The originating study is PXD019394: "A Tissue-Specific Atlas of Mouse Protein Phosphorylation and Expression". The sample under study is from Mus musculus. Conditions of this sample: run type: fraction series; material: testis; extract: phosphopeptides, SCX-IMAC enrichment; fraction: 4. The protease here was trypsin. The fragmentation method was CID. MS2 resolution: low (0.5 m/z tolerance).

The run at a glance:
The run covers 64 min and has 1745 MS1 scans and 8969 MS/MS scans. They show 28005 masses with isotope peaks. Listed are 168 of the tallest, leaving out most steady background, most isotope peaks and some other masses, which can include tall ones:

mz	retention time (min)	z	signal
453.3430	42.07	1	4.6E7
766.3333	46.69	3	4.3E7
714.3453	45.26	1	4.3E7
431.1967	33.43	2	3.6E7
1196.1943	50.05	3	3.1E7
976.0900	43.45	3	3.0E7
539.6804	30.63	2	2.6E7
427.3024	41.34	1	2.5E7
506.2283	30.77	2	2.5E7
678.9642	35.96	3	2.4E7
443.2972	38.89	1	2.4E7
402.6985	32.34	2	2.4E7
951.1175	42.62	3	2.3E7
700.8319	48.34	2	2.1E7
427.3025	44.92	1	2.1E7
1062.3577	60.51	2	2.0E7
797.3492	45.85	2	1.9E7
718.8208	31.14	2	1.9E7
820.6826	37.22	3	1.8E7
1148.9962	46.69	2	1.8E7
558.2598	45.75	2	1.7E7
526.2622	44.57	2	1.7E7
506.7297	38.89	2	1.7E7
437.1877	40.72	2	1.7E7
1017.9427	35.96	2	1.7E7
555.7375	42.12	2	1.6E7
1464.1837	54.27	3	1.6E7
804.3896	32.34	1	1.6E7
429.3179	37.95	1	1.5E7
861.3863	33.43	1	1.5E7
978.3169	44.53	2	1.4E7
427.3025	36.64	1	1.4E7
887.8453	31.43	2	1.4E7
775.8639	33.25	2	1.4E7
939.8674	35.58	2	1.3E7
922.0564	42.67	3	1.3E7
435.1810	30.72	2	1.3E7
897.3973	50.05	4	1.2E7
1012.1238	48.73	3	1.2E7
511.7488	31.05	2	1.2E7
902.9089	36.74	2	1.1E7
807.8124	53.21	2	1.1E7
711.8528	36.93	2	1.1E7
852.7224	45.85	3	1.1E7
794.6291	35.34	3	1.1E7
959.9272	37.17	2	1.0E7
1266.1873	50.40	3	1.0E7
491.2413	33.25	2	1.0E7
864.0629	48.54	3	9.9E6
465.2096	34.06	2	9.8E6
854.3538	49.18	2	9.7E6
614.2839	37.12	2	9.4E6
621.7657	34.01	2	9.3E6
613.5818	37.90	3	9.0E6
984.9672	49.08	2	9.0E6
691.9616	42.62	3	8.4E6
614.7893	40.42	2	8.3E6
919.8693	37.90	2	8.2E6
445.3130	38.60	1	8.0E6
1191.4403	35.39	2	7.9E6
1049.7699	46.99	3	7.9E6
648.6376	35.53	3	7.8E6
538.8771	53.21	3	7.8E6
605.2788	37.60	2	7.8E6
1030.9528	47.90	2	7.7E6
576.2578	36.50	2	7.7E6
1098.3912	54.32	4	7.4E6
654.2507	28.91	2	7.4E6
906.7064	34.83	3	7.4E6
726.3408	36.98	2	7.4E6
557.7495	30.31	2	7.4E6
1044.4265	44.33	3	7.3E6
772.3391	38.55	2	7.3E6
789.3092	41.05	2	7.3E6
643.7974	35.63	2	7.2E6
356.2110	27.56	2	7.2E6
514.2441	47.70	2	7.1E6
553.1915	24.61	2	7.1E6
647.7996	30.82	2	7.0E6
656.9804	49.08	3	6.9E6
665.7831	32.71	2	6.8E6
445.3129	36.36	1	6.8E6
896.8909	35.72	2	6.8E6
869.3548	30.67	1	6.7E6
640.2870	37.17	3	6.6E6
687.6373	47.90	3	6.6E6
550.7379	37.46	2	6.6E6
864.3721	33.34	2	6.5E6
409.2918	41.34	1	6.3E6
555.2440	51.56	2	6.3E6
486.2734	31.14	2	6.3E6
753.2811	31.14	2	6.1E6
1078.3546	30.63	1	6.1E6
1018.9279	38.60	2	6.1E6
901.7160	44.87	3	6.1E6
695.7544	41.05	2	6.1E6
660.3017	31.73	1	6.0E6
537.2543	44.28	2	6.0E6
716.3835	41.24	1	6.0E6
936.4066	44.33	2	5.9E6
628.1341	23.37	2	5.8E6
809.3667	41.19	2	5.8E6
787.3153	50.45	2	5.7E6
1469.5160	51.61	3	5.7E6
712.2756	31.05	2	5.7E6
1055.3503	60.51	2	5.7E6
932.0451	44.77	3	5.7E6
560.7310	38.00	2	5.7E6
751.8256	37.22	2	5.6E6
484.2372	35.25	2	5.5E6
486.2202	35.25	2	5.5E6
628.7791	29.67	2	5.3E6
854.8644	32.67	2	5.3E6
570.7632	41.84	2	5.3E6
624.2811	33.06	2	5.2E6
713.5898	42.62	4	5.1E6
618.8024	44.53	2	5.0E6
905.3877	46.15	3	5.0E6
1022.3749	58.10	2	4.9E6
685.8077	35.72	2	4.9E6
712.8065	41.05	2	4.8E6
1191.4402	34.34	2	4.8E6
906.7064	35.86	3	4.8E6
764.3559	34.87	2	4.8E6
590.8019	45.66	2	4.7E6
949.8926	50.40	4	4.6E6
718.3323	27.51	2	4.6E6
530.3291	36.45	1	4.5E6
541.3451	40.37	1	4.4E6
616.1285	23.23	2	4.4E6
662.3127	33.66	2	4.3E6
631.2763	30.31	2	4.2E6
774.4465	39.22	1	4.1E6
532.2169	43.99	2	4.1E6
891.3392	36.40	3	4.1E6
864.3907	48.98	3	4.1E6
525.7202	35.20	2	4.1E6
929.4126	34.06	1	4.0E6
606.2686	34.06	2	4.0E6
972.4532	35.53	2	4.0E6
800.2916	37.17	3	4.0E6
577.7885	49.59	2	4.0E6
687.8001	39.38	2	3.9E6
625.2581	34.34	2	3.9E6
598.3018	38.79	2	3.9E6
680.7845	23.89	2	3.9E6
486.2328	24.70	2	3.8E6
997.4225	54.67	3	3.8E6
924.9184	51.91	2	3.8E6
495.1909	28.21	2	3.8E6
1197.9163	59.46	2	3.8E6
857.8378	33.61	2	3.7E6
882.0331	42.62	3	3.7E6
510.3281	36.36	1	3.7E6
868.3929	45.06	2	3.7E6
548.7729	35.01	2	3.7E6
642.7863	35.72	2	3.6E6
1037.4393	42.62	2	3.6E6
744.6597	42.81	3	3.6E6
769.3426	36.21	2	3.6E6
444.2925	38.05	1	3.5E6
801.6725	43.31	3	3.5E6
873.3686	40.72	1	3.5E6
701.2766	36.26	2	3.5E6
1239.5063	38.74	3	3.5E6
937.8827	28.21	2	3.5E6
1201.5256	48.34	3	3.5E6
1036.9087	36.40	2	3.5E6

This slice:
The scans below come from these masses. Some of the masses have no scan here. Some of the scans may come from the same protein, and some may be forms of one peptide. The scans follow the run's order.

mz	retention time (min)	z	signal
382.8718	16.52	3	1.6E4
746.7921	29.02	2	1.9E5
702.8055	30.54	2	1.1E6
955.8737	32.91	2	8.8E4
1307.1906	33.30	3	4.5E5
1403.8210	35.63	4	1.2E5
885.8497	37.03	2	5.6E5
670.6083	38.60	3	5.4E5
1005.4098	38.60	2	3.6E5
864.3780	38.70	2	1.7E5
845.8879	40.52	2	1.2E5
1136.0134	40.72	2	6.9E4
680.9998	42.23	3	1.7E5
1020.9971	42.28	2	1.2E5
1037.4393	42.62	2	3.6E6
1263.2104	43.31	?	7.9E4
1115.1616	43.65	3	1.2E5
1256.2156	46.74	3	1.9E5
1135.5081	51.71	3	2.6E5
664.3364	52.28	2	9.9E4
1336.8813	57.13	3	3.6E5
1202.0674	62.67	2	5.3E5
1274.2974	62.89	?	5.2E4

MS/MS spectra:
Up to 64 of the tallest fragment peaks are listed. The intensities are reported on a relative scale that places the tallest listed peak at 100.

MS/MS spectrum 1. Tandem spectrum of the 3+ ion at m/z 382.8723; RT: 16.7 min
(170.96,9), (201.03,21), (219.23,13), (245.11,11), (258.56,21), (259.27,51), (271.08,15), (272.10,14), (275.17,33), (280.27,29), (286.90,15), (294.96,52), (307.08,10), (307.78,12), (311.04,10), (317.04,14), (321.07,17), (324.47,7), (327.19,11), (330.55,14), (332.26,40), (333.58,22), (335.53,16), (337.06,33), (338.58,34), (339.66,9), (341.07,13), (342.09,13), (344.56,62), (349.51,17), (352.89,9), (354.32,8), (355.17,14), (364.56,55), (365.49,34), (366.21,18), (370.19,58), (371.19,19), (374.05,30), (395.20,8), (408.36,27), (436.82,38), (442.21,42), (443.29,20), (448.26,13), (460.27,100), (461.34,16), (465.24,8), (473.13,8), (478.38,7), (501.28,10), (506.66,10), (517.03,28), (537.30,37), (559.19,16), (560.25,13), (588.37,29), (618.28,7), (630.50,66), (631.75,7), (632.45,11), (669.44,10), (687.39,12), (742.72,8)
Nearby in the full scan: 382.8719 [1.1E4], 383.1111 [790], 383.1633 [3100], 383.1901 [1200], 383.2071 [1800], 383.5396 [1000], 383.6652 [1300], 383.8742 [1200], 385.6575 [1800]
Fragment assignments: y3 (332.26), y4 (460.27), y5++ (280.27), y6 (630.50), y8++ (436.82), b2 (275.17), b4++ (259.27), b5 (588.37), b5++ (294.96), b6 (687.39), b6++ (344.56), b7++ (408.36), b8++ (465.24), y4-H2O (442.21), b6-H2O (669.44), y4 isotope (461.34)
Possible identities: {"HHLEAVQNAK": "99%"}
Source protein: Bridging integrator 2 (Bin2, D3Z6Q9)

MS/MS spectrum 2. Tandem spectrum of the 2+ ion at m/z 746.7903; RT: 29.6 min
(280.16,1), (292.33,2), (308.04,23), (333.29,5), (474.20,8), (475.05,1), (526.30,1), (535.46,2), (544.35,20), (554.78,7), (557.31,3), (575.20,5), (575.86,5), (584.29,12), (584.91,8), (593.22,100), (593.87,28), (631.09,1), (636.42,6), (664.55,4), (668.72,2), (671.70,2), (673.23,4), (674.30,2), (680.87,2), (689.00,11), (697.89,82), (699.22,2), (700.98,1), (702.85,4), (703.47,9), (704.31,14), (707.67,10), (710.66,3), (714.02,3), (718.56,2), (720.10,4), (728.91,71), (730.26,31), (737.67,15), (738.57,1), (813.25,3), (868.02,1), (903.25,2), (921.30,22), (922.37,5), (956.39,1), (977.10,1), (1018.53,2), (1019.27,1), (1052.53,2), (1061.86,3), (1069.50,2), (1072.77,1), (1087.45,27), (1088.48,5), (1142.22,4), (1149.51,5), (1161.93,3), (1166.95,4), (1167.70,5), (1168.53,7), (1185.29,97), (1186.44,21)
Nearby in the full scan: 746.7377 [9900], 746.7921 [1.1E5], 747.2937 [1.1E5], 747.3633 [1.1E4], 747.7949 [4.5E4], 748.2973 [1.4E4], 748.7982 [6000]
Fragment assignments: y3 (333.29), y6 (636.42), y9 (921.30), y11 (1185.29), y11++ (593.22), y12++ (673.23), b2 (308.04), y11-H3PO4 (1087.45), y11-NH3 (1168.53), y11-H2O++ (584.29), b4-H3PO4 (474.20), y11-H3PO4++ or a4 (544.35), prec-H3PO4++ (697.89), prec-H2O++ (737.67), b4-H3PO4 isotope (475.05), y9 isotope (922.37), y11 isotope (1186.44)
Possible identities: {"FC[+57.0215]PS[+79.9663]PSTSSEGTR": "90%"}
Source protein: Deoxycytidine kinase (Dck, P43346)

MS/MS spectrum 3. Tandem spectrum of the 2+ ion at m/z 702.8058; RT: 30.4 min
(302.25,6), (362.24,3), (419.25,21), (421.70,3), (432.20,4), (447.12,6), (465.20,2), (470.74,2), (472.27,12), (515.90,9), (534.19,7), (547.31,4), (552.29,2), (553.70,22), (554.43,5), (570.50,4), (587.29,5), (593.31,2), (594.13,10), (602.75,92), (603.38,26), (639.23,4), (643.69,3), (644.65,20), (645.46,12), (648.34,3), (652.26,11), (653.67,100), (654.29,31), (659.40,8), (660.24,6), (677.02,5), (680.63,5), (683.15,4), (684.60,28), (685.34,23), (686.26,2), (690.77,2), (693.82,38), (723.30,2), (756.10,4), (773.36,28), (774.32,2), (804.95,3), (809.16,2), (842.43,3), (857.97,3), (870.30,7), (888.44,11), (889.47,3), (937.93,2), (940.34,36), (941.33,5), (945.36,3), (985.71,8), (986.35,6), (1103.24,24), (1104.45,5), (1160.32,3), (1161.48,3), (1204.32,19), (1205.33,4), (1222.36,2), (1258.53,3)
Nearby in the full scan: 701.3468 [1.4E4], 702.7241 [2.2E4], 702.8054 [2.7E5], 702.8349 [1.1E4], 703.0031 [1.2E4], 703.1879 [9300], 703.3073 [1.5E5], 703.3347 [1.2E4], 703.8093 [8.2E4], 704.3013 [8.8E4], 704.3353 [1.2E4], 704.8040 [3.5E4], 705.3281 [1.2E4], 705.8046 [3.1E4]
Fragment assignments: y3 (362.24), y4 (419.25), y5 (547.31), y7 (773.36), y8 (940.34), y8++ (470.74), y9 (1103.24), y9++ (552.29), y10 (1204.32), y10++ (602.75), b3 (302.25), b4 (465.20), b8 (986.35), b11 (1258.53), y8-H3PO4 (842.43), y8-H3PO4++ (421.70), y10-H3PO4++ (553.70), b4-H2O (447.12), b5-H3PO4 (534.19), b8-H3PO4 (888.44), b9-H3PO4 (945.36), prec-H3PO4++ (653.67), prec-H2O++ (693.82), y7 isotope (774.32), b8-H3PO4 isotope (889.47), y8 isotope (941.33), y10 isotope (1205.33)
Possible identities: {"SITYS[+79.9663]PEQGSQK": "99%"}
Source protein: Testis expressed gene 16 (Tex16, F6Z198)

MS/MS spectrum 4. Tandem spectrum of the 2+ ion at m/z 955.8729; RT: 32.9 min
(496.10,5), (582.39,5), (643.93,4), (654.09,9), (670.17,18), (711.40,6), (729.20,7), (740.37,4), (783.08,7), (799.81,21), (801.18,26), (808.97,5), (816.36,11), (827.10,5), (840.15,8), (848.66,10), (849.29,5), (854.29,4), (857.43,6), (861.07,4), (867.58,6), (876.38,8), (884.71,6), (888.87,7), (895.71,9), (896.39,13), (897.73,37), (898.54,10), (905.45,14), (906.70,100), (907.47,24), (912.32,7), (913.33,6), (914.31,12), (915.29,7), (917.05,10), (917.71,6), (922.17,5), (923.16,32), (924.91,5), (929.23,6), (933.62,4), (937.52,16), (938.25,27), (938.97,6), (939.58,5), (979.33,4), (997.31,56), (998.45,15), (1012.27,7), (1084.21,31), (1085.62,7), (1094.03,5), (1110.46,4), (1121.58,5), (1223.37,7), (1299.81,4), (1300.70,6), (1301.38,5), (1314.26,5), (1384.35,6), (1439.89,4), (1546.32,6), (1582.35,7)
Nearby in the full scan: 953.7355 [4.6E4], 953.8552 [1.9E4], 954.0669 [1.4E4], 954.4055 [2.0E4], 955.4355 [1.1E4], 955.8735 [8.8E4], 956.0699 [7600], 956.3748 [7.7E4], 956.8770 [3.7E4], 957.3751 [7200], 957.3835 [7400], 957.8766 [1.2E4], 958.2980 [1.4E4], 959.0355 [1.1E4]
Fragment assignments: y6 (670.17), y7 (801.18), y9 (997.31), y10 (1084.21), y15++ (848.66), y16++ (905.45), b7 (827.10), b8 (914.31), b10 (1110.46), y9-H2O (979.33), y15-H3PO4++ (799.81), b7-H3PO4 (729.20), b8-H3PO4 (816.36), b9-H3PO4 (913.33), b10-H3PO4 (1012.27), b11-H2O (1223.37), y15-H2O++ or y15-NH3++ (840.15), prec-H3PO4++ (906.70), b8 isotope (915.29), y9 isotope (998.45)
Possible identities: {"TINS[+79.9663]DSESPVMSSDSM[+15.9949]K": "55%", "TINSDS[+79.9663]ESPVMSSDSM[+15.9949]K": "25%", "TINS[+79.9663]DSESPVM[+15.9949]SSDSMK": "15%"}
Source protein: Testis expressed gene 16 (Tex16, F6Z198)

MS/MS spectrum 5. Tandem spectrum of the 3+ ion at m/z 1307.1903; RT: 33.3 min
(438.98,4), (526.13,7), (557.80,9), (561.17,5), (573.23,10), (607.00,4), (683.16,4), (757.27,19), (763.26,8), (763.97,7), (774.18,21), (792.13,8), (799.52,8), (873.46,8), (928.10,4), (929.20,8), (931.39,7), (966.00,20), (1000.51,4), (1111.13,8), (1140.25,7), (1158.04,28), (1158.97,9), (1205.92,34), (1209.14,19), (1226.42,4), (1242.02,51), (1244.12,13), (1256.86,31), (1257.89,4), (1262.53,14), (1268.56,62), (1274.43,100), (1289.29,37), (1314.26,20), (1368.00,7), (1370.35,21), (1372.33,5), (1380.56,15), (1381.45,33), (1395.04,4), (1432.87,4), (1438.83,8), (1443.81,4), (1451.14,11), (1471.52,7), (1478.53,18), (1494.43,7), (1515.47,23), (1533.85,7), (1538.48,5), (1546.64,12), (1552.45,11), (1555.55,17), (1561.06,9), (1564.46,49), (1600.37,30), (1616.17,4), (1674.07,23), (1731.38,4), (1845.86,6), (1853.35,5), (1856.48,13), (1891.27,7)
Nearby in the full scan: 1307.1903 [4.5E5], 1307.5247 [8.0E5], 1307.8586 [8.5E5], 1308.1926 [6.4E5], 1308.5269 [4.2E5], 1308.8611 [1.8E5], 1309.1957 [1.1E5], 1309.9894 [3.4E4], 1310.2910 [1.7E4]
Fragment assignments: y5 (573.23), y7 (799.52), y9 (1000.51), y13 (1370.35), y17++ (931.39), y23++ (1262.53), y29++ (1564.46), y30++ (1600.37), b9 (792.13), b27++ (1381.45), y24-H3PO4++ (1242.02), y26-H2O++ (1395.04), y27-H3PO4++ (1438.83), y27-H2O++ (1478.53), y29-H2O++ (1555.55), b9-H2O (774.18), b11-NH3 (929.20), b25-H3PO4++ (1226.42), b28-H3PO4++ (1368.00), b17-H2O or b31-H2O++ (1552.45), b31++ or b32-H3PO4++ (1561.06), b33++ or b34-H3PO4++ (1674.07), prec-H3PO4+++ (1274.43)
Possible identities: {"ASGSGSC[+57.0215]NAPGS[+79.9663]PEGSSQLC[+57.0215]SPRAS[+79.9663]PDASSNPEPAETR": "60%", "ASGSGSC[+57.0215]NAPGSPEGSSQLC[+57.0215]S[+79.9663]PRAS[+79.9663]PDASSNPEPAETR": "15%"}
Source protein: Bridging integrator 2 (Bin2, D3Z6Q9), if the peptide is right

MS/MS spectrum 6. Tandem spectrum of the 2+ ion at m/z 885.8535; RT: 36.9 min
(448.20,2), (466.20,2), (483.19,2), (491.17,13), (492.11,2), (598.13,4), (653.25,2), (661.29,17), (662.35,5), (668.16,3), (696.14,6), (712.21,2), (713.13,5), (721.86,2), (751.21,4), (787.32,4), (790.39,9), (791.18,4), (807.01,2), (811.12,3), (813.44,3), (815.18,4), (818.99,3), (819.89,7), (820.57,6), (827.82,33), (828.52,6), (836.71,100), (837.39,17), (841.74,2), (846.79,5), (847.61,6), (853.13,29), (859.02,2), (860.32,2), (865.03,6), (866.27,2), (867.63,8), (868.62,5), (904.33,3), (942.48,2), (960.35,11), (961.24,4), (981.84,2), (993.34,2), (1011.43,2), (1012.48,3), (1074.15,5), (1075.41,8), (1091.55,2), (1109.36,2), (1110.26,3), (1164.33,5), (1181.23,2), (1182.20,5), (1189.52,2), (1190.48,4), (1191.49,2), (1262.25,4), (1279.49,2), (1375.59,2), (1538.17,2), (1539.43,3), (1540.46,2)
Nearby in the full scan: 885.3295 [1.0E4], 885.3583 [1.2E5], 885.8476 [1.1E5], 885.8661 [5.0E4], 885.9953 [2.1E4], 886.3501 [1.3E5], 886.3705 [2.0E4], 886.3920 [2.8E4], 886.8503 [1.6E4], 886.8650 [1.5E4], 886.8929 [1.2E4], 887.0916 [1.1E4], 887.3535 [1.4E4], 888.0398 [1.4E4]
Fragment assignments: -
Possible identities: no peptide assigned

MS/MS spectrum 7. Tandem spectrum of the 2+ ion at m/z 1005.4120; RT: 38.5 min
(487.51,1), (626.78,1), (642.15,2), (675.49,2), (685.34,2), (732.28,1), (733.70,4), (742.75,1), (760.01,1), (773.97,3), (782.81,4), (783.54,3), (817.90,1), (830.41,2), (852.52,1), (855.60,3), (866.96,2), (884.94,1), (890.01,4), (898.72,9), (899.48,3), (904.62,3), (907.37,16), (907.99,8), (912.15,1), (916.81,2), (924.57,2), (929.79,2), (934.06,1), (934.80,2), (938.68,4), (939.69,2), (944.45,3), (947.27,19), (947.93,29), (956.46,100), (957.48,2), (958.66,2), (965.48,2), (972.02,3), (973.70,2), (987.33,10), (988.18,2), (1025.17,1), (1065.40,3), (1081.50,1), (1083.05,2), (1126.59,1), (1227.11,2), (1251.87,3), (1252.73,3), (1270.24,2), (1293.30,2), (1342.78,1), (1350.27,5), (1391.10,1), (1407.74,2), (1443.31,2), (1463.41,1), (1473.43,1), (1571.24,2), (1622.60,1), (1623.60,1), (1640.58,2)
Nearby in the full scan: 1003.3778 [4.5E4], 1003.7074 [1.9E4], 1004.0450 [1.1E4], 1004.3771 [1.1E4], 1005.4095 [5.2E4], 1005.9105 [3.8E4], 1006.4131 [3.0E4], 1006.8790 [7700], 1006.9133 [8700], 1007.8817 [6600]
Fragment assignments: y7 (898.72), y8 (1065.40), y16++ (904.62), y17++ (947.93), y11-H3PO4 (1252.73), y13-H2O++ (773.97), y16-H3PO4++ (855.60), b16-H3PO4 (1640.58), prec-H3PO4++ (956.46)
Possible identities: {"DSGSVTLGLDS[+79.9663]DSEKS[+79.9663]PR": "65%", "DSGSVTLGLDSDS[+79.9663]EKS[+79.9663]PR": "25%", "DSGSVTLGLDS[+79.9663]DS[+79.9663]EKSPR": "10%"}
Source protein: Testis expressed gene 16 (Tex16, F6Z198)

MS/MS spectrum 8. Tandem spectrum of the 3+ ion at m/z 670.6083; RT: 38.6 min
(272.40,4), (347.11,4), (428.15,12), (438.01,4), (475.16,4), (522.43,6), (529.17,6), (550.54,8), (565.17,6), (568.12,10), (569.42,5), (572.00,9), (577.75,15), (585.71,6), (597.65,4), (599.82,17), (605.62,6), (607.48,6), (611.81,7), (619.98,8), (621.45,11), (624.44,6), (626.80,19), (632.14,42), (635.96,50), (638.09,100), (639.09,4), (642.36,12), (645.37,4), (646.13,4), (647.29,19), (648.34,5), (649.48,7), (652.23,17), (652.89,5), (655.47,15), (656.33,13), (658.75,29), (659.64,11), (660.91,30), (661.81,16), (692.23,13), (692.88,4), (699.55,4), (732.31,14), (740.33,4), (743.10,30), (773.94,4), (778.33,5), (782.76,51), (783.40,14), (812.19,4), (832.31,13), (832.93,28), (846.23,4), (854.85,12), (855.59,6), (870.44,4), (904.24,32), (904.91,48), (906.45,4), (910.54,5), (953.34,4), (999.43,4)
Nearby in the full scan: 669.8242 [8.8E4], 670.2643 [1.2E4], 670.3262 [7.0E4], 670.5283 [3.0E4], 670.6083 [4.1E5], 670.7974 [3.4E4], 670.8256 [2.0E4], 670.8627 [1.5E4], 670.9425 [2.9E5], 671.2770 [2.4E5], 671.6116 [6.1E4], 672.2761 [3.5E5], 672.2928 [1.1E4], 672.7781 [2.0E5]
Fragment assignments: y10++ (647.29), y12++ (732.31), y13++ (782.76), y14++ (832.31), y16++ (904.24), b4 (347.11), y16-H3PO4++ (855.59), b5-H2O (428.15), b6-H2O (529.17), b7-H2O (642.36), prec-H3PO4+++ (638.09)
Possible identities: {"DSGSVTLGLDSDS[+79.9663]EKS[+79.9663]PR": "35%", "DSGSVT[+79.9663]LGLDSDSEKS[+79.9663]PR": "20%", "DSGSVTLGLDS[+79.9663]DSEKS[+79.9663]PR": "15%"}
Source protein: Testis expressed gene 16 (Tex16, F6Z198), if the peptide is right

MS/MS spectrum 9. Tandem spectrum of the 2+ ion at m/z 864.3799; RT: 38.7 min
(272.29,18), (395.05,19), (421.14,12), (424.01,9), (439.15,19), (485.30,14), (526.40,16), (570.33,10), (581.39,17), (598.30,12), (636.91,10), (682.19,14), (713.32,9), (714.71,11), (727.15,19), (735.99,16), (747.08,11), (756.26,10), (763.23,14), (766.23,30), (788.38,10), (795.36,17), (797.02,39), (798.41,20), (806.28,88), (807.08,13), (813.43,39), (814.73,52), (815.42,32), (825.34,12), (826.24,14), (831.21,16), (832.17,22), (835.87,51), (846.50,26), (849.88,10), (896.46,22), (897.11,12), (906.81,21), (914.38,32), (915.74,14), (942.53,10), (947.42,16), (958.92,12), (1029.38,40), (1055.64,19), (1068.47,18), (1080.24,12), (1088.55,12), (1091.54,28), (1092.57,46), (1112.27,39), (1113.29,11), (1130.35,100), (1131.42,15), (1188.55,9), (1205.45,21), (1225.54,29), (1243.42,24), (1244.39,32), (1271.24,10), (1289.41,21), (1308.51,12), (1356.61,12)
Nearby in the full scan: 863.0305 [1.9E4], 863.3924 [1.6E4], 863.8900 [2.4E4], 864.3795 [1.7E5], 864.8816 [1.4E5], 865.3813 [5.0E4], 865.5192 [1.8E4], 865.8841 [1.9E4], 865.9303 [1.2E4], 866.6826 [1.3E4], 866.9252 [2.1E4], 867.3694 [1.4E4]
Fragment assignments: y2 (272.29), y3 (439.15), y4 (526.40), y6 (756.26), y7 (813.43), y8 (914.38), y9 (1029.38), y10 (1130.35), y11 (1243.42), y12 (1356.61), y13++ (735.99), b5 (485.30), b6 (598.30), b13 (1289.41), y3-H2O (421.14), y7-H2O (795.36), y11-H2O (1225.54), b6-NH3 (581.39), b11-H2O (1055.64), a6 (570.33), prec-H3PO4++ (815.42), y10 isotope (1131.42)
Possible identities: {"ADANLLTDTGTESS[+79.9663]PR": "95%"}
Source protein: Exosome complex component RRP46 (Exosc5, Q9CRA8)

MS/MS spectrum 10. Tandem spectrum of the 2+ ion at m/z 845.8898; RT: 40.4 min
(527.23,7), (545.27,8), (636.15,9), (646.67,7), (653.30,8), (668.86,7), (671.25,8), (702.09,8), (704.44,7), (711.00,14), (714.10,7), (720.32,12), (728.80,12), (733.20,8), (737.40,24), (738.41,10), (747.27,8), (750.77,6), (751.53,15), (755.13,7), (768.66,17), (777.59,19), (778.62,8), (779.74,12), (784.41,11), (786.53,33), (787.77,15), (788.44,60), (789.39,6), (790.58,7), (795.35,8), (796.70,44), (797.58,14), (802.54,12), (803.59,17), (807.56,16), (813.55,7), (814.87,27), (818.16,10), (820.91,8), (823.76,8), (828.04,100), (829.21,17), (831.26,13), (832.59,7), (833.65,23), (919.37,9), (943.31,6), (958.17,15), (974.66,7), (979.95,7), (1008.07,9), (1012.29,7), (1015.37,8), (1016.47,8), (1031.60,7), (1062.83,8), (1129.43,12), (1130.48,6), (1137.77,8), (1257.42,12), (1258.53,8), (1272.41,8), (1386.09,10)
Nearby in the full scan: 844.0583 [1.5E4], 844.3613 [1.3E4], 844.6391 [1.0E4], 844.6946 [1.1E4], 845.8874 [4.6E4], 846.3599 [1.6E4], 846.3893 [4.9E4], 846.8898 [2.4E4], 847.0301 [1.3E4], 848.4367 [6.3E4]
Fragment assignments: b7 (831.26), b10 (1129.43), b11 (1257.42), b14++ (786.53), b7-H3PO4 (733.20), b10-H3PO4 (1031.60), b14-H3PO4++ (737.40), prec-H3PO4++ (796.70), b10 isotope (1130.48), b11 isotope (1258.53)
Possible identities: {"LKSS[+79.9663]TSFANIQENAT": "25%", "LKS[+79.9663]STSFANIQENAT": "25%", "LKSSTS[+79.9663]FANIQENAT": "25%", "LKSST[+79.9663]SFANIQENAT": "20%"}
Source protein: Osteopetrosis-associated transmembrane protein 1 (Ostm1, Q8BGT0)

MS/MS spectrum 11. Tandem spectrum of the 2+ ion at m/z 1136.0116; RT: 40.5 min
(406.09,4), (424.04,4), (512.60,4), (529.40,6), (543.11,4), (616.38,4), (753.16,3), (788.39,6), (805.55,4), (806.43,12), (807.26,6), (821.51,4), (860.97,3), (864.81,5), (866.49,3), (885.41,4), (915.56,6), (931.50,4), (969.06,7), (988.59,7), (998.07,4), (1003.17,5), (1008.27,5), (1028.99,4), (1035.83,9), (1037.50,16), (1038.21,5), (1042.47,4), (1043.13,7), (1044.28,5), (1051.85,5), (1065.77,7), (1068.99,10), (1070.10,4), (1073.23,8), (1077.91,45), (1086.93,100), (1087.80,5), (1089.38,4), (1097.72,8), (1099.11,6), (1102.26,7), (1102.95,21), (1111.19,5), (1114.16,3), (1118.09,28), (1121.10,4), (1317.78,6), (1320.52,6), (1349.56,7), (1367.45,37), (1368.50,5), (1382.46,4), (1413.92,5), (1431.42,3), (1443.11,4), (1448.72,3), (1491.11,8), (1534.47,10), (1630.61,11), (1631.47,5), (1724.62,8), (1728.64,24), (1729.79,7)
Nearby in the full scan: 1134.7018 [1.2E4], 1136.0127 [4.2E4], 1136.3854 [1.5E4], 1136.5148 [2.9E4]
Fragment assignments: y6 (616.38), y13 (1367.45), y14 (1534.47), y16 (1728.64), y16++ (864.81), y19++ (1008.27), b6 (543.11), y10-H2O (1042.47), y13-H2O (1349.56), y16-H3PO4 (1630.61), b5-H2O (424.04), b9-H3PO4 (806.43), b17-H2O (1724.62), prec-H3PO4++ (1086.93), b9-H3PO4 isotope (807.26), y13 isotope (1368.50), y16 isotope (1729.79)
Possible identities: {"APSGETPPS[+79.9663]PPLEEEGSPGLSR": "60%", "APSGETPPSPPLEEEGS[+79.9663]PGLSR": "25%"}
Source protein: Zinc finger protein 219 (Znf219, Q6IQX8)

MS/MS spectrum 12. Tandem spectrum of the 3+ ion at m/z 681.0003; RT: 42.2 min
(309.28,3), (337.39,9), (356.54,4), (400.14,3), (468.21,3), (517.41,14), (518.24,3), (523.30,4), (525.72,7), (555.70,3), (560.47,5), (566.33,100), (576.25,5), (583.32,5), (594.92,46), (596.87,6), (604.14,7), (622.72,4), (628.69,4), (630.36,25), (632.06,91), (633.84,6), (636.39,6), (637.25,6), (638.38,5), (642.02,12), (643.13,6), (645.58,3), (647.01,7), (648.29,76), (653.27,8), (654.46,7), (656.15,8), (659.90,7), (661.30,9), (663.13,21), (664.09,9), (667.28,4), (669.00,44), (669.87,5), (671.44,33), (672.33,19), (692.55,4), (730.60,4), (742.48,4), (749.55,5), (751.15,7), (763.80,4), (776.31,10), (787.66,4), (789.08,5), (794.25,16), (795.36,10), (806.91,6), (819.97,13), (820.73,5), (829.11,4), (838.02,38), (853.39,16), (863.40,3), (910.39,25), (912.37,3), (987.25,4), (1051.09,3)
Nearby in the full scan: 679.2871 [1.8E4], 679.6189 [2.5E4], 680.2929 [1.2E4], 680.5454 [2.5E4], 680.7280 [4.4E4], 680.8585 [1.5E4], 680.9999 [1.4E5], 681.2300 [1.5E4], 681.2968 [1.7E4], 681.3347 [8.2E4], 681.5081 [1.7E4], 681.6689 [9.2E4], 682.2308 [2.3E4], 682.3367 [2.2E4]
Fragment assignments: y5 (576.25), y6++ (337.39), y10++ (566.33), y11++ (594.92), y12++ (630.36), y15++ (794.25), y16++ (838.02), b9 (853.39), b10 (910.39), y10-H3PO4++ (517.41), y13-H3PO4++ (645.58), y16-H3PO4++ (789.08), b18-H3PO4++ (806.91), prec-H3PO4+++ (648.29)
Possible identities: {"[-17.0265]-QAALSSLQAGPPPS[+79.9663]PSTGRR": "90%", "[-17.0265]-QAALSSLQAGPPPSPS[+79.9663]TGRR": "5%"}
Source protein: Exocyst complex component 3-like protein (Exoc3l1, Q8BI71)

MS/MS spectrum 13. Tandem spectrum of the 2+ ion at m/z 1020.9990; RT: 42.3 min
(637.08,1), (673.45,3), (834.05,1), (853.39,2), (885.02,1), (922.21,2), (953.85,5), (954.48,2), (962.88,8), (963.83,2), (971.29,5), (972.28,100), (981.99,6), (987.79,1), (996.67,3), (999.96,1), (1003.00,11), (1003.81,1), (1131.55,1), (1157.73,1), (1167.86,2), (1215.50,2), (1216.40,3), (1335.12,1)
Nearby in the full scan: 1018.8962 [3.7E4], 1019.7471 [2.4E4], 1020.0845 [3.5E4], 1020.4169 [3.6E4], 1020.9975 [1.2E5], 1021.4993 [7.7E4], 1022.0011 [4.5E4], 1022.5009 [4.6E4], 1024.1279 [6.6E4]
Fragment assignments: y6 (673.45), prec-H3PO4++ (972.28)
Possible identities: {"[-17.0265]-QAALSSLQAGPPPS[+79.9663]PSTGRR": "50%"}
Source protein: Exocyst complex component 3-like protein (Exoc3l1, Q8BI71), if the peptide is right

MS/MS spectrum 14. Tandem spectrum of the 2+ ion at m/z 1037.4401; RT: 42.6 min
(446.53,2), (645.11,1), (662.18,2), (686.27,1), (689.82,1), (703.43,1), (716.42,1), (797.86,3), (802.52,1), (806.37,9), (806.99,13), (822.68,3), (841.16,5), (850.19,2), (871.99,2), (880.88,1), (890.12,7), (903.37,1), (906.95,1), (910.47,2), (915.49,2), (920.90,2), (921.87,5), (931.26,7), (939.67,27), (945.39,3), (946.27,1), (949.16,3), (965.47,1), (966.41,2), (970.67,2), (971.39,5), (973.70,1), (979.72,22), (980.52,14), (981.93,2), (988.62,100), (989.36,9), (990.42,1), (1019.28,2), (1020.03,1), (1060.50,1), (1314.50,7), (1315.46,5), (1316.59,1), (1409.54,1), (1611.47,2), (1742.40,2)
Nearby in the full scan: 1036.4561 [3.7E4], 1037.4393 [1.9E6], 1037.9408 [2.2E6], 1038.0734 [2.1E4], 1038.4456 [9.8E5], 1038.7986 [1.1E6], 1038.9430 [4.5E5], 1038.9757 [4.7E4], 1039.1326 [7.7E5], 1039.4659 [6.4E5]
Fragment assignments: y6 (703.43), y11 (1314.50), y14++ (806.37), y15++ (890.12), y15-H3PO4++ (841.16), b6-H3PO4 (662.18), b8-H2O (966.41), b14-H3PO4++ (822.68), b15-H3PO4++ (871.99), prec-H3PO4++ (988.62), y11 isotope (1315.46)
Possible identities: {"S[+79.9663]QS[+79.9663]PSISHC[+57.0215]QVEQLVSK": "80%", "S[+79.9663]QSPS[+79.9663]ISHC[+57.0215]QVEQLVSK": "10%", "SQS[+79.9663]PS[+79.9663]ISHC[+57.0215]QVEQLVSK": "5%"}
Source protein: HORMA domain-containing protein 1 (Hormad1, Q9D5T7)

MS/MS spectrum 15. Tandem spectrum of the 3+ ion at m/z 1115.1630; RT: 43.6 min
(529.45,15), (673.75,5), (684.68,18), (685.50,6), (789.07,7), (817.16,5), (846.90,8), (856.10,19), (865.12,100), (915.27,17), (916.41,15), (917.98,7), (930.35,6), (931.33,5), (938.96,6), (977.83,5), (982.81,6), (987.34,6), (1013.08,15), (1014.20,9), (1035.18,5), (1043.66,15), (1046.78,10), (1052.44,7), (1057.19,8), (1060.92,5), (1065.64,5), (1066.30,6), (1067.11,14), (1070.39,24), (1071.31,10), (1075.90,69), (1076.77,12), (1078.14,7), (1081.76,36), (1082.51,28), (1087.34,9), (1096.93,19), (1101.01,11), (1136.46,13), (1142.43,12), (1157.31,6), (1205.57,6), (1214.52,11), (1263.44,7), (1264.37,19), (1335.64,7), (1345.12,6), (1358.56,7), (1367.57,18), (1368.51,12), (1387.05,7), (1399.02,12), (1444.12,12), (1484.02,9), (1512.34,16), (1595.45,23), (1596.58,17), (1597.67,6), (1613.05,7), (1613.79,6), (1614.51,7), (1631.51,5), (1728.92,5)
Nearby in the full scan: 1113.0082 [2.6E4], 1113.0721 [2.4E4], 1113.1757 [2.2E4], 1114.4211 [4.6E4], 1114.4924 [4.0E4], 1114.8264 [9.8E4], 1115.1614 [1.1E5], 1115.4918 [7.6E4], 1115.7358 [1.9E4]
Fragment assignments: y13 (1367.57), y16++ (865.12), y22++ (1136.46), y24++ (1263.44), y25++ (1345.12), y27++ (1444.12), b8 (915.27), b10 (1142.43), b28++ (1484.02), b8-H3PO4 (817.16), b16-H2O++ (846.90), b18-H3PO4++ (938.96), b19-H3PO4++ (987.34), b20-H2O++ (1075.90), b26-H3PO4++ (1358.56), b16++ or y16-H2O++ (856.10), y23++ or y24-H3PO4++ (1214.52), prec-H3PO4+++ (1081.76), y13 isotope (1368.51)
Possible identities: {"ADTS[+79.9663]PTYVRAPSGETPPS[+79.9663]PPLEEEGSPGLSR with an M+2 precursor": "80%", "ADT[+79.9663]SPTYVRAPSGETPPS[+79.9663]PPLEEEGSPGLSR with an M+2 precursor": "10%"}
Source protein: Zinc finger protein 219 (Znf219, Q6IQX8)

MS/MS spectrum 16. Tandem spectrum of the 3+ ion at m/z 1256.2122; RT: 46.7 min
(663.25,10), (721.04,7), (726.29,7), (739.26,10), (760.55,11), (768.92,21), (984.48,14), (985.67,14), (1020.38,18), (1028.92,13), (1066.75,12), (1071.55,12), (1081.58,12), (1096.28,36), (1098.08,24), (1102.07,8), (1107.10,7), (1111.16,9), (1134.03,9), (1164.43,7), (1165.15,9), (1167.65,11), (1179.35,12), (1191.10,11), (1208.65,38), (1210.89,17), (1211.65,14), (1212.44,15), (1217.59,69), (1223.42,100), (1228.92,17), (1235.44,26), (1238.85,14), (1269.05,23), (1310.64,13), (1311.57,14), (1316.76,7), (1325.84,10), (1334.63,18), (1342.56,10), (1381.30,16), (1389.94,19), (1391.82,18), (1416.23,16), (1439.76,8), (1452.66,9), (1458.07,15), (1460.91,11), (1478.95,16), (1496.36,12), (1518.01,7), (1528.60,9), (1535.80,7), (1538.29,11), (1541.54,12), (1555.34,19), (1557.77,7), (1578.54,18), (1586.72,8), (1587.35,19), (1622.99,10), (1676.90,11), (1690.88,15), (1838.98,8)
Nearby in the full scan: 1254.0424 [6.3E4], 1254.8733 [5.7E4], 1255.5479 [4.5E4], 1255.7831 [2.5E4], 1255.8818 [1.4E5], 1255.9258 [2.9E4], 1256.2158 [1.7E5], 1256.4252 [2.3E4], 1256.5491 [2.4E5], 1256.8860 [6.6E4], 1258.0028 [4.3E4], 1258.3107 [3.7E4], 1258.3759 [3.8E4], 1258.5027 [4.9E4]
Fragment assignments: y6 (739.26), y9 (984.48), y12 (1310.64), y14 (1535.80), y15 (1622.99), y22++ (1208.65), b17++ (1028.92), b20++ (1164.43), b23++ (1334.63), b24++ (1391.82), b26++ (1478.95), b28++ (1557.77), y10-NH3 (1081.58), y25-H2O++ (1381.30), b19-H2O++ (1107.10), b22-H2O++ (1269.05), b23-H2O++ (1325.84), b21++ or b22-H3PO4++ (1228.92), prec-H3PO4+++ (1223.42)
Possible identities: {"SY[+79.9663]IVMSPES[+79.9663]PVKC[+57.0215]STQ[+0.9840]TSSPQVLNSSASYAENR with an M+1 precursor": "20%", "SYIVMS[+79.9663]PES[+79.9663]PVKC[+57.0215]STQTSSPQVLNSSASYAENR with an M+2 precursor": "20%", "SY[+79.9663]IVMSPES[+79.9663]PVKC[+57.0215]STQTSSPQ[+0.9840]VLNSSASYAENR with an M+1 precursor": "10%", "S[+79.9663]YIVMSPES[+79.9663]PVKC[+57.0215]STQTSSPQVLNSSASYAENR with an M+2 precursor": "5%"}
Source protein: Zinc finger and BTB domain-containing protein 44 (Zbtb44, Q8R0A2), if the peptide is right

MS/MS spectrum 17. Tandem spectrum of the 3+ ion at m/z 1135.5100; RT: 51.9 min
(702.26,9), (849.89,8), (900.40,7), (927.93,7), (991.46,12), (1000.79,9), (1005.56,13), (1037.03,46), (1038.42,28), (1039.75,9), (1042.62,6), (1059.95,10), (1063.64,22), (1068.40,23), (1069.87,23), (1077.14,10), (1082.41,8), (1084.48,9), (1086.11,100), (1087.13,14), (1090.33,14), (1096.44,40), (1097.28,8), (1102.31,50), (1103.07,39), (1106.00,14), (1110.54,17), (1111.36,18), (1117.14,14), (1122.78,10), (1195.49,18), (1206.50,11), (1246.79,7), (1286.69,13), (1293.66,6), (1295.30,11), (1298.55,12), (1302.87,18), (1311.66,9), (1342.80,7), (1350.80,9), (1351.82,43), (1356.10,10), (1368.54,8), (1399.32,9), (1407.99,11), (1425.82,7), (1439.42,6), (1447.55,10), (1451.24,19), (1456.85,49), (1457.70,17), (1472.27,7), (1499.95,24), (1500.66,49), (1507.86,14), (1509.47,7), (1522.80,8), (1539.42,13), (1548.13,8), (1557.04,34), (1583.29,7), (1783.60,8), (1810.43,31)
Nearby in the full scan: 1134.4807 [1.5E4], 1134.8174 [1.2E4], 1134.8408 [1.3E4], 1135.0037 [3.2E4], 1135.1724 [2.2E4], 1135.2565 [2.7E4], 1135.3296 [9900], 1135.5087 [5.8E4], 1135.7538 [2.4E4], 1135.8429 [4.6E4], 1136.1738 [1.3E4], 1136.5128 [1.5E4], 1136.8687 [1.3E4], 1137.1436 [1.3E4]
Fragment assignments: y8 (991.46), y12 (1439.42), y22++ (1246.79), y24++ (1351.82), y26++ (1456.85), y27++ (1499.95), y27+++ (1000.79), y28++ (1557.04), y28+++ (1038.42), b6 (702.26), y13-NH3 (1509.47), y19-H2O++ (1086.11), y20-H3PO4++ (1110.54), y24-H2O++ (1342.80), y25-H2O++ (1399.32), y27-H3PO4++ (1451.24), y28-H3PO4++ (1507.86), b12-H2O (1298.55), y24-H3PO4++ or y23++ (1302.87), y25++ or y26-H3PO4++ (1407.99), prec-H3PO4+++ (1102.31)
Possible identities: {"YQISPIPLSSETC[+57.0215]TSNVSSFVDS[+79.9663]PTSKS[+79.9663]PK with an M+1 precursor": "35%", "YQISPIPLSSETC[+57.0215]TSNVSSFVDSPTS[+79.9663]KS[+79.9663]PK with an M+1 precursor": "10%", "YQISPIPLSSETC[+57.0215]TSNVSSFVDS[+79.9663]PTS[+79.9663]KSPK with an M+1 precursor": "10%", "YQISPIPLSSETC[+57.0215]TSNVSSFVDSPT[+79.9663]SKS[+79.9663]PK with an M+1 precursor": "5%"}
Source protein: Testis expressed gene 16 (Tex16, F6Z198), if the peptide is right

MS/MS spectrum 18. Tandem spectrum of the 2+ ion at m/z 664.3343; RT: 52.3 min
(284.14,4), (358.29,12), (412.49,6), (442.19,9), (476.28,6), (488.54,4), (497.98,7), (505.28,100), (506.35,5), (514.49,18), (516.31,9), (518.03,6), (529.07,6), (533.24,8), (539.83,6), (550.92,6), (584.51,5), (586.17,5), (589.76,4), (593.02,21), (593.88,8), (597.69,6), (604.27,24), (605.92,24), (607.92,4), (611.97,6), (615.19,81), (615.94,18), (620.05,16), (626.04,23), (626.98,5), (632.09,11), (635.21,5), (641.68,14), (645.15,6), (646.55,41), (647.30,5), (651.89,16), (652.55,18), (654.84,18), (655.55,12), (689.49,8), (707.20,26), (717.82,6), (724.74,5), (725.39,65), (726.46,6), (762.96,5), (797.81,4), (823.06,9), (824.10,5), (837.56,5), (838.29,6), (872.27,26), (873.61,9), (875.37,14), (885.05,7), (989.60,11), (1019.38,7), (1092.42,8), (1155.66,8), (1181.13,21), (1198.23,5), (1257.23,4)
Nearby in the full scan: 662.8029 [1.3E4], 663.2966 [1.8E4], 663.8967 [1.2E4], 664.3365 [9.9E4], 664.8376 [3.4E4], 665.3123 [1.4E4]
Fragment assignments: y3 (358.29), y4 (505.28), y5 (604.27), y8 (875.37), y10 (1155.66), b5-H3PO4 (442.19), b8-H3PO4 (725.39), b9-H3PO4 (872.27), prec-H3PO4++ (615.19), prec-H2O++ (655.55), y4 isotope (506.35), b8-H3PO4 isotope (726.46)
Possible identities: {"TAS[+79.9663]LSALVFPNK": "65%", "T[+79.9663]ASLSALVFPNK": "30%"}
Source protein: HORMA domain-containing protein 1 (Hormad1, Q9D5T7)

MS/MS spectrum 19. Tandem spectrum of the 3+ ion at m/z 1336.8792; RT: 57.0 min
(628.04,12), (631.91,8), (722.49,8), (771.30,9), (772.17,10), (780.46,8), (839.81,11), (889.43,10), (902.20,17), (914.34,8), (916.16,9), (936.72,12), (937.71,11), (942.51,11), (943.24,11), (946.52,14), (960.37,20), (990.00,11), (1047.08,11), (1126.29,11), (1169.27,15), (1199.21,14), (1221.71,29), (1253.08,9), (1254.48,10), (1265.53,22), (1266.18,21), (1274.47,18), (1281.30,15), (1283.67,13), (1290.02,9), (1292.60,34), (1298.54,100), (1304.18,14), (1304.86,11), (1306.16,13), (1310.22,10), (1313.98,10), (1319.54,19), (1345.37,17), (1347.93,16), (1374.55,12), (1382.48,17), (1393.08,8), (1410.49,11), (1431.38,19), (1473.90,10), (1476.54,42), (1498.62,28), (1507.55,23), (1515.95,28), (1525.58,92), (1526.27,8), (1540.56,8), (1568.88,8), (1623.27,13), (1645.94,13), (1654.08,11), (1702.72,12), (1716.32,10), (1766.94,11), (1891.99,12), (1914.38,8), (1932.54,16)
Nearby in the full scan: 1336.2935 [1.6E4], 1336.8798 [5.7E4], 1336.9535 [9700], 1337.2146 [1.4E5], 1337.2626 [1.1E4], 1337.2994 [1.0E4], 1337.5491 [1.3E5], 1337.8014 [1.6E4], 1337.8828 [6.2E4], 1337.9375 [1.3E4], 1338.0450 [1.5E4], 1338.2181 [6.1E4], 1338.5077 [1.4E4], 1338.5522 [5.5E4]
Fragment assignments: y10++ (631.91), y11++ (722.49), y15 (1891.99), y15++ (946.52), y16++ (990.00), y23++ (1347.93), y24++ (1431.38), y26++ (1525.58), y32+++ (1265.53), b8 (960.37), b23++ (1283.67), y26-H3PO4++ (1476.54), b23-H2O++ (1274.47), y12-H2O or a14 (1540.56), prec-H3PO4+++ (1304.18)
Possible identities: {"SQEDEEEISTS[+79.9663]PGVSEFVSDAFDT[+79.9663]C[+57.0215]SLNQEDLRK": "40%", "SQEDEEEISTS[+79.9663]PGVSEFVSDAFDTC[+57.0215]S[+79.9663]LNQEDLRK": "35%"}
Source protein: Synapse-associated protein 1 (Syap1, Q9D5V6), if the peptide is right

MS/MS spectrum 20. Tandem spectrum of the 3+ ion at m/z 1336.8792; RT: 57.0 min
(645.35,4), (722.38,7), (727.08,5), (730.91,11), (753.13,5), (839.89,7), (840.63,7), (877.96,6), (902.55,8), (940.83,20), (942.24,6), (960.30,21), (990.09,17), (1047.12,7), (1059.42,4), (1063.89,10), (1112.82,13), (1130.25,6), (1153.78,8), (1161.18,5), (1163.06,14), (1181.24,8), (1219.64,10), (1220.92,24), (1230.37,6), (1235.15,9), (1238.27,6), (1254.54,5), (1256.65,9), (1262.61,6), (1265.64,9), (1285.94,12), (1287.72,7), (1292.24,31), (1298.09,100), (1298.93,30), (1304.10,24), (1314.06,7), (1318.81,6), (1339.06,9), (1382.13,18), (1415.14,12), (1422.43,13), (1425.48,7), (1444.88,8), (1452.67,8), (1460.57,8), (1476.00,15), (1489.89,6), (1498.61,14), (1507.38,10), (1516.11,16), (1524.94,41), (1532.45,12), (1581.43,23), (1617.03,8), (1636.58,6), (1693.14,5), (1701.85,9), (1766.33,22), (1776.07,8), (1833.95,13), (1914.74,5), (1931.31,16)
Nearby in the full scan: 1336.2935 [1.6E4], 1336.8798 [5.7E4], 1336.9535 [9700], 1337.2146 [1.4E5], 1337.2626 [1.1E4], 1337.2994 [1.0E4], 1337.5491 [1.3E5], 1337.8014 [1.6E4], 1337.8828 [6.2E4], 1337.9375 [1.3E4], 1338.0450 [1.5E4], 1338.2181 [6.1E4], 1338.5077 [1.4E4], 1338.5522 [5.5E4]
Fragment assignments: y7 (902.55), y10 (1262.61), y11++ (722.38), y16++ (990.09), y18++ (1112.82), y20++ (1220.92), y26++ (1524.94), y27++ (1581.43), b8 (960.30), b19++ (1059.42), y11-H2O (1425.48), y12-H3PO4 (1460.57), y12-H3PO4++ (730.91), y14-H3PO4++ (839.89), y16-H3PO4++ (940.83), y24-H3PO4++ (1382.13), y26-H2O++ (1516.11), y29-H2O++ (1701.85), y30-H2O++ (1766.33), b8-H2O (942.24), b17-NH3 (1914.74), y23-NH3++ or y23-H2O++ (1339.06), y24-H2O++ or y24-NH3++ (1422.43)
Possible identities: {"SQEDEEEISTS[+79.9663]PGVSEFVSDAFDT[+79.9663]C[+57.0215]SLNQEDLRK": "55%", "SQEDEEEISTS[+79.9663]PGVSEFVSDAFDTC[+57.0215]S[+79.9663]LNQEDLRK": "30%"}
Source protein: Synapse-associated protein 1 (Syap1, Q9D5V6)

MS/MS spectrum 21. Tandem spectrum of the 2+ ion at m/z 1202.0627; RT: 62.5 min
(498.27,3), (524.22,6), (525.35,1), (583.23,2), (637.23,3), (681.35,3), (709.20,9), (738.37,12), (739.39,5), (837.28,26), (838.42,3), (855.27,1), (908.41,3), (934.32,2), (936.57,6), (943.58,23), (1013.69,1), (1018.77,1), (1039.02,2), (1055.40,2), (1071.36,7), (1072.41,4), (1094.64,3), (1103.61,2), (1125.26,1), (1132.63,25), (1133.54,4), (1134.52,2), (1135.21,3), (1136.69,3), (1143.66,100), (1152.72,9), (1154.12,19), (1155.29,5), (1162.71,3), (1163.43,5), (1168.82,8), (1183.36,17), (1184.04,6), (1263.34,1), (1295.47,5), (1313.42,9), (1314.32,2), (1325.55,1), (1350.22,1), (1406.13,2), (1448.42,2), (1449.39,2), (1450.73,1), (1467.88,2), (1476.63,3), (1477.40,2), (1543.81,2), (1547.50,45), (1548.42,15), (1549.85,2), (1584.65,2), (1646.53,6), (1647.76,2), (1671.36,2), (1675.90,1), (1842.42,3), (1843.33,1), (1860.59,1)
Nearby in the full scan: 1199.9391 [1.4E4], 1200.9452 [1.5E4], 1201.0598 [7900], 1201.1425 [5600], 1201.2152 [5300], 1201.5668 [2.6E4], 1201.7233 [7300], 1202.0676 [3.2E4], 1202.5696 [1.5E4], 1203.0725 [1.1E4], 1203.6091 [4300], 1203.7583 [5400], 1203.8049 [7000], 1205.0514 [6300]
Fragment assignments: y3 (524.22), y4 (637.23), y5 (738.37), y7 (936.57), y9 (1132.63), y10 (1313.42), y11 (1476.63), y12 (1547.50), y15++ (943.58), y17++ (1055.40), y10-H2O (1295.47), b6-H2O (709.20), b8-H2O (908.41), b9-H2O (1071.36), b12-H2O (1448.42), b14-H2O (1646.53), y6 or b7-H2O (837.28), prec-H3PO4++ (1152.72), y3 isotope (525.35), y5 isotope (739.39), y9 isotope (1133.54), y10 isotope (1314.32), y12 isotope (1548.42)
Possible identities: {"EYGS[+79.9663]PLKAYT[+79.9663]PVVVTLWYR with an M+1 precursor": "80%", "EY[+79.9663]GSPLKAYT[+79.9663]PVVVTLWYR with an M+1 precursor": "10%", "EYGS[+79.9663]PLKAY[+79.9663]TPVVVTLWYR with an M+1 precursor": "5%"}
Source protein: Cyclin-dependent kinase 11B (Cdk11b, P24788)

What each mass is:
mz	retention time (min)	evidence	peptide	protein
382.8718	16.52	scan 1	HHLEAVQNAK	Bin2
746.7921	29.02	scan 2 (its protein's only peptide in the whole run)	FC[+57.0215]PS[+79.9663]PSTSSEGTR	Dck (rests on one peptide)
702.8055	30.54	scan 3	SITYS[+79.9663]PEQGSQK	Tex16
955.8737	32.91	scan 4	TINS[+79.9663]DSESPVMSSDSM[+15.9949]K (site uncertain)	Tex16
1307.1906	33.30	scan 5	ASGSGSC[+57.0215]NAPGS[+79.9663]PEGSSQLC[+57.0215]SPRAS[+79.9663]PDASSNPEPAETR (uncertain)	Bin2, if the peptide is right
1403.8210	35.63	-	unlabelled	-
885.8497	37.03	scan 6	unlabelled	-
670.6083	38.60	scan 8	DSGSVTLGLDSDS[+79.9663]EKS[+79.9663]PR (only a guess)	Tex16, if the peptide is right
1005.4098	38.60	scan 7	DSGSVTLGLDS[+79.9663]DSEKS[+79.9663]PR (site uncertain)	Tex16
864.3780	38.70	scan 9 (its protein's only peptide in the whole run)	ADANLLTDTGTESS[+79.9663]PR	Exosc5 (rests on one peptide)
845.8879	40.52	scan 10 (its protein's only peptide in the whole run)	LKSS[+79.9663]TSFANIQENAT (site uncertain)	Ostm1 (rests on one peptide)
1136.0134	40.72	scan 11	APSGETPPS[+79.9663]PPLEEEGSPGLSR (site uncertain)	Znf219
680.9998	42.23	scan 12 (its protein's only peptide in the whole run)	[-17.0265]-QAALSSLQAGPPPS[+79.9663]PSTGRR (site uncertain)	Exoc3l1 (rests on one peptide)
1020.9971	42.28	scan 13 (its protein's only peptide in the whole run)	[-17.0265]-QAALSSLQAGPPPS[+79.9663]PSTGRR (only a guess)	Exoc3l1, if the peptide is right (rests on one peptide)
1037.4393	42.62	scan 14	S[+79.9663]QS[+79.9663]PSISHC[+57.0215]QVEQLVSK (site uncertain)	Hormad1
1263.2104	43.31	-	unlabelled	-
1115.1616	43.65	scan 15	ADTS[+79.9663]PTYVRAPSGETPPS[+79.9663]PPLEEEGSPGLSR with an M+2 precursor (site uncertain)	Znf219
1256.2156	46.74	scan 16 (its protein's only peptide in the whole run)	SY[+79.9663]IVMSPES[+79.9663]PVKC[+57.0215]STQ[+0.9840]TSSPQVLNSSASYAENR with an M+1 precursor (only a guess)	Zbtb44, if the peptide is right (rests on one peptide)
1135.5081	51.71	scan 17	YQISPIPLSSETC[+57.0215]TSNVSSFVDS[+79.9663]PTSKS[+79.9663]PK with an M+1 precursor (only a guess)	Tex16, if the peptide is right
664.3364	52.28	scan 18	TAS[+79.9663]LSALVFPNK (site uncertain)	Hormad1
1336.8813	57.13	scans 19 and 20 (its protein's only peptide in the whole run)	SQEDEEEISTS[+79.9663]PGVSEFVSDAFDT[+79.9663]C[+57.0215]SLNQEDLRK (site uncertain)	Syap1 (rests on one peptide)
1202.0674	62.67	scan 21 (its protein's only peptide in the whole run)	EYGS[+79.9663]PLKAYT[+79.9663]PVVVTLWYR with an M+1 precursor (site uncertain)	Cdk11b (rests on one peptide)
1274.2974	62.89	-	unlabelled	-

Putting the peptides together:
- Scans 3, 4 and 7: 3 peptides of Testis expressed gene 16 (Tex16, F6Z198). These scans cover residues 192-209, 403-419 and 731-742 of its 1435 residues. Scans 8 and 17 may belong here too.
- Scans 11 and 15: 2 peptides of Zinc finger protein 219 (Znf219, Q6IQX8). These scans cover residues 685-715 of its 726 residues.
- Scans 14 and 18: 2 peptides of HORMA domain-containing protein 1 (Hormad1, Q9D5T7). These scans cover residues 9-20 and 305-321 of its 392 residues.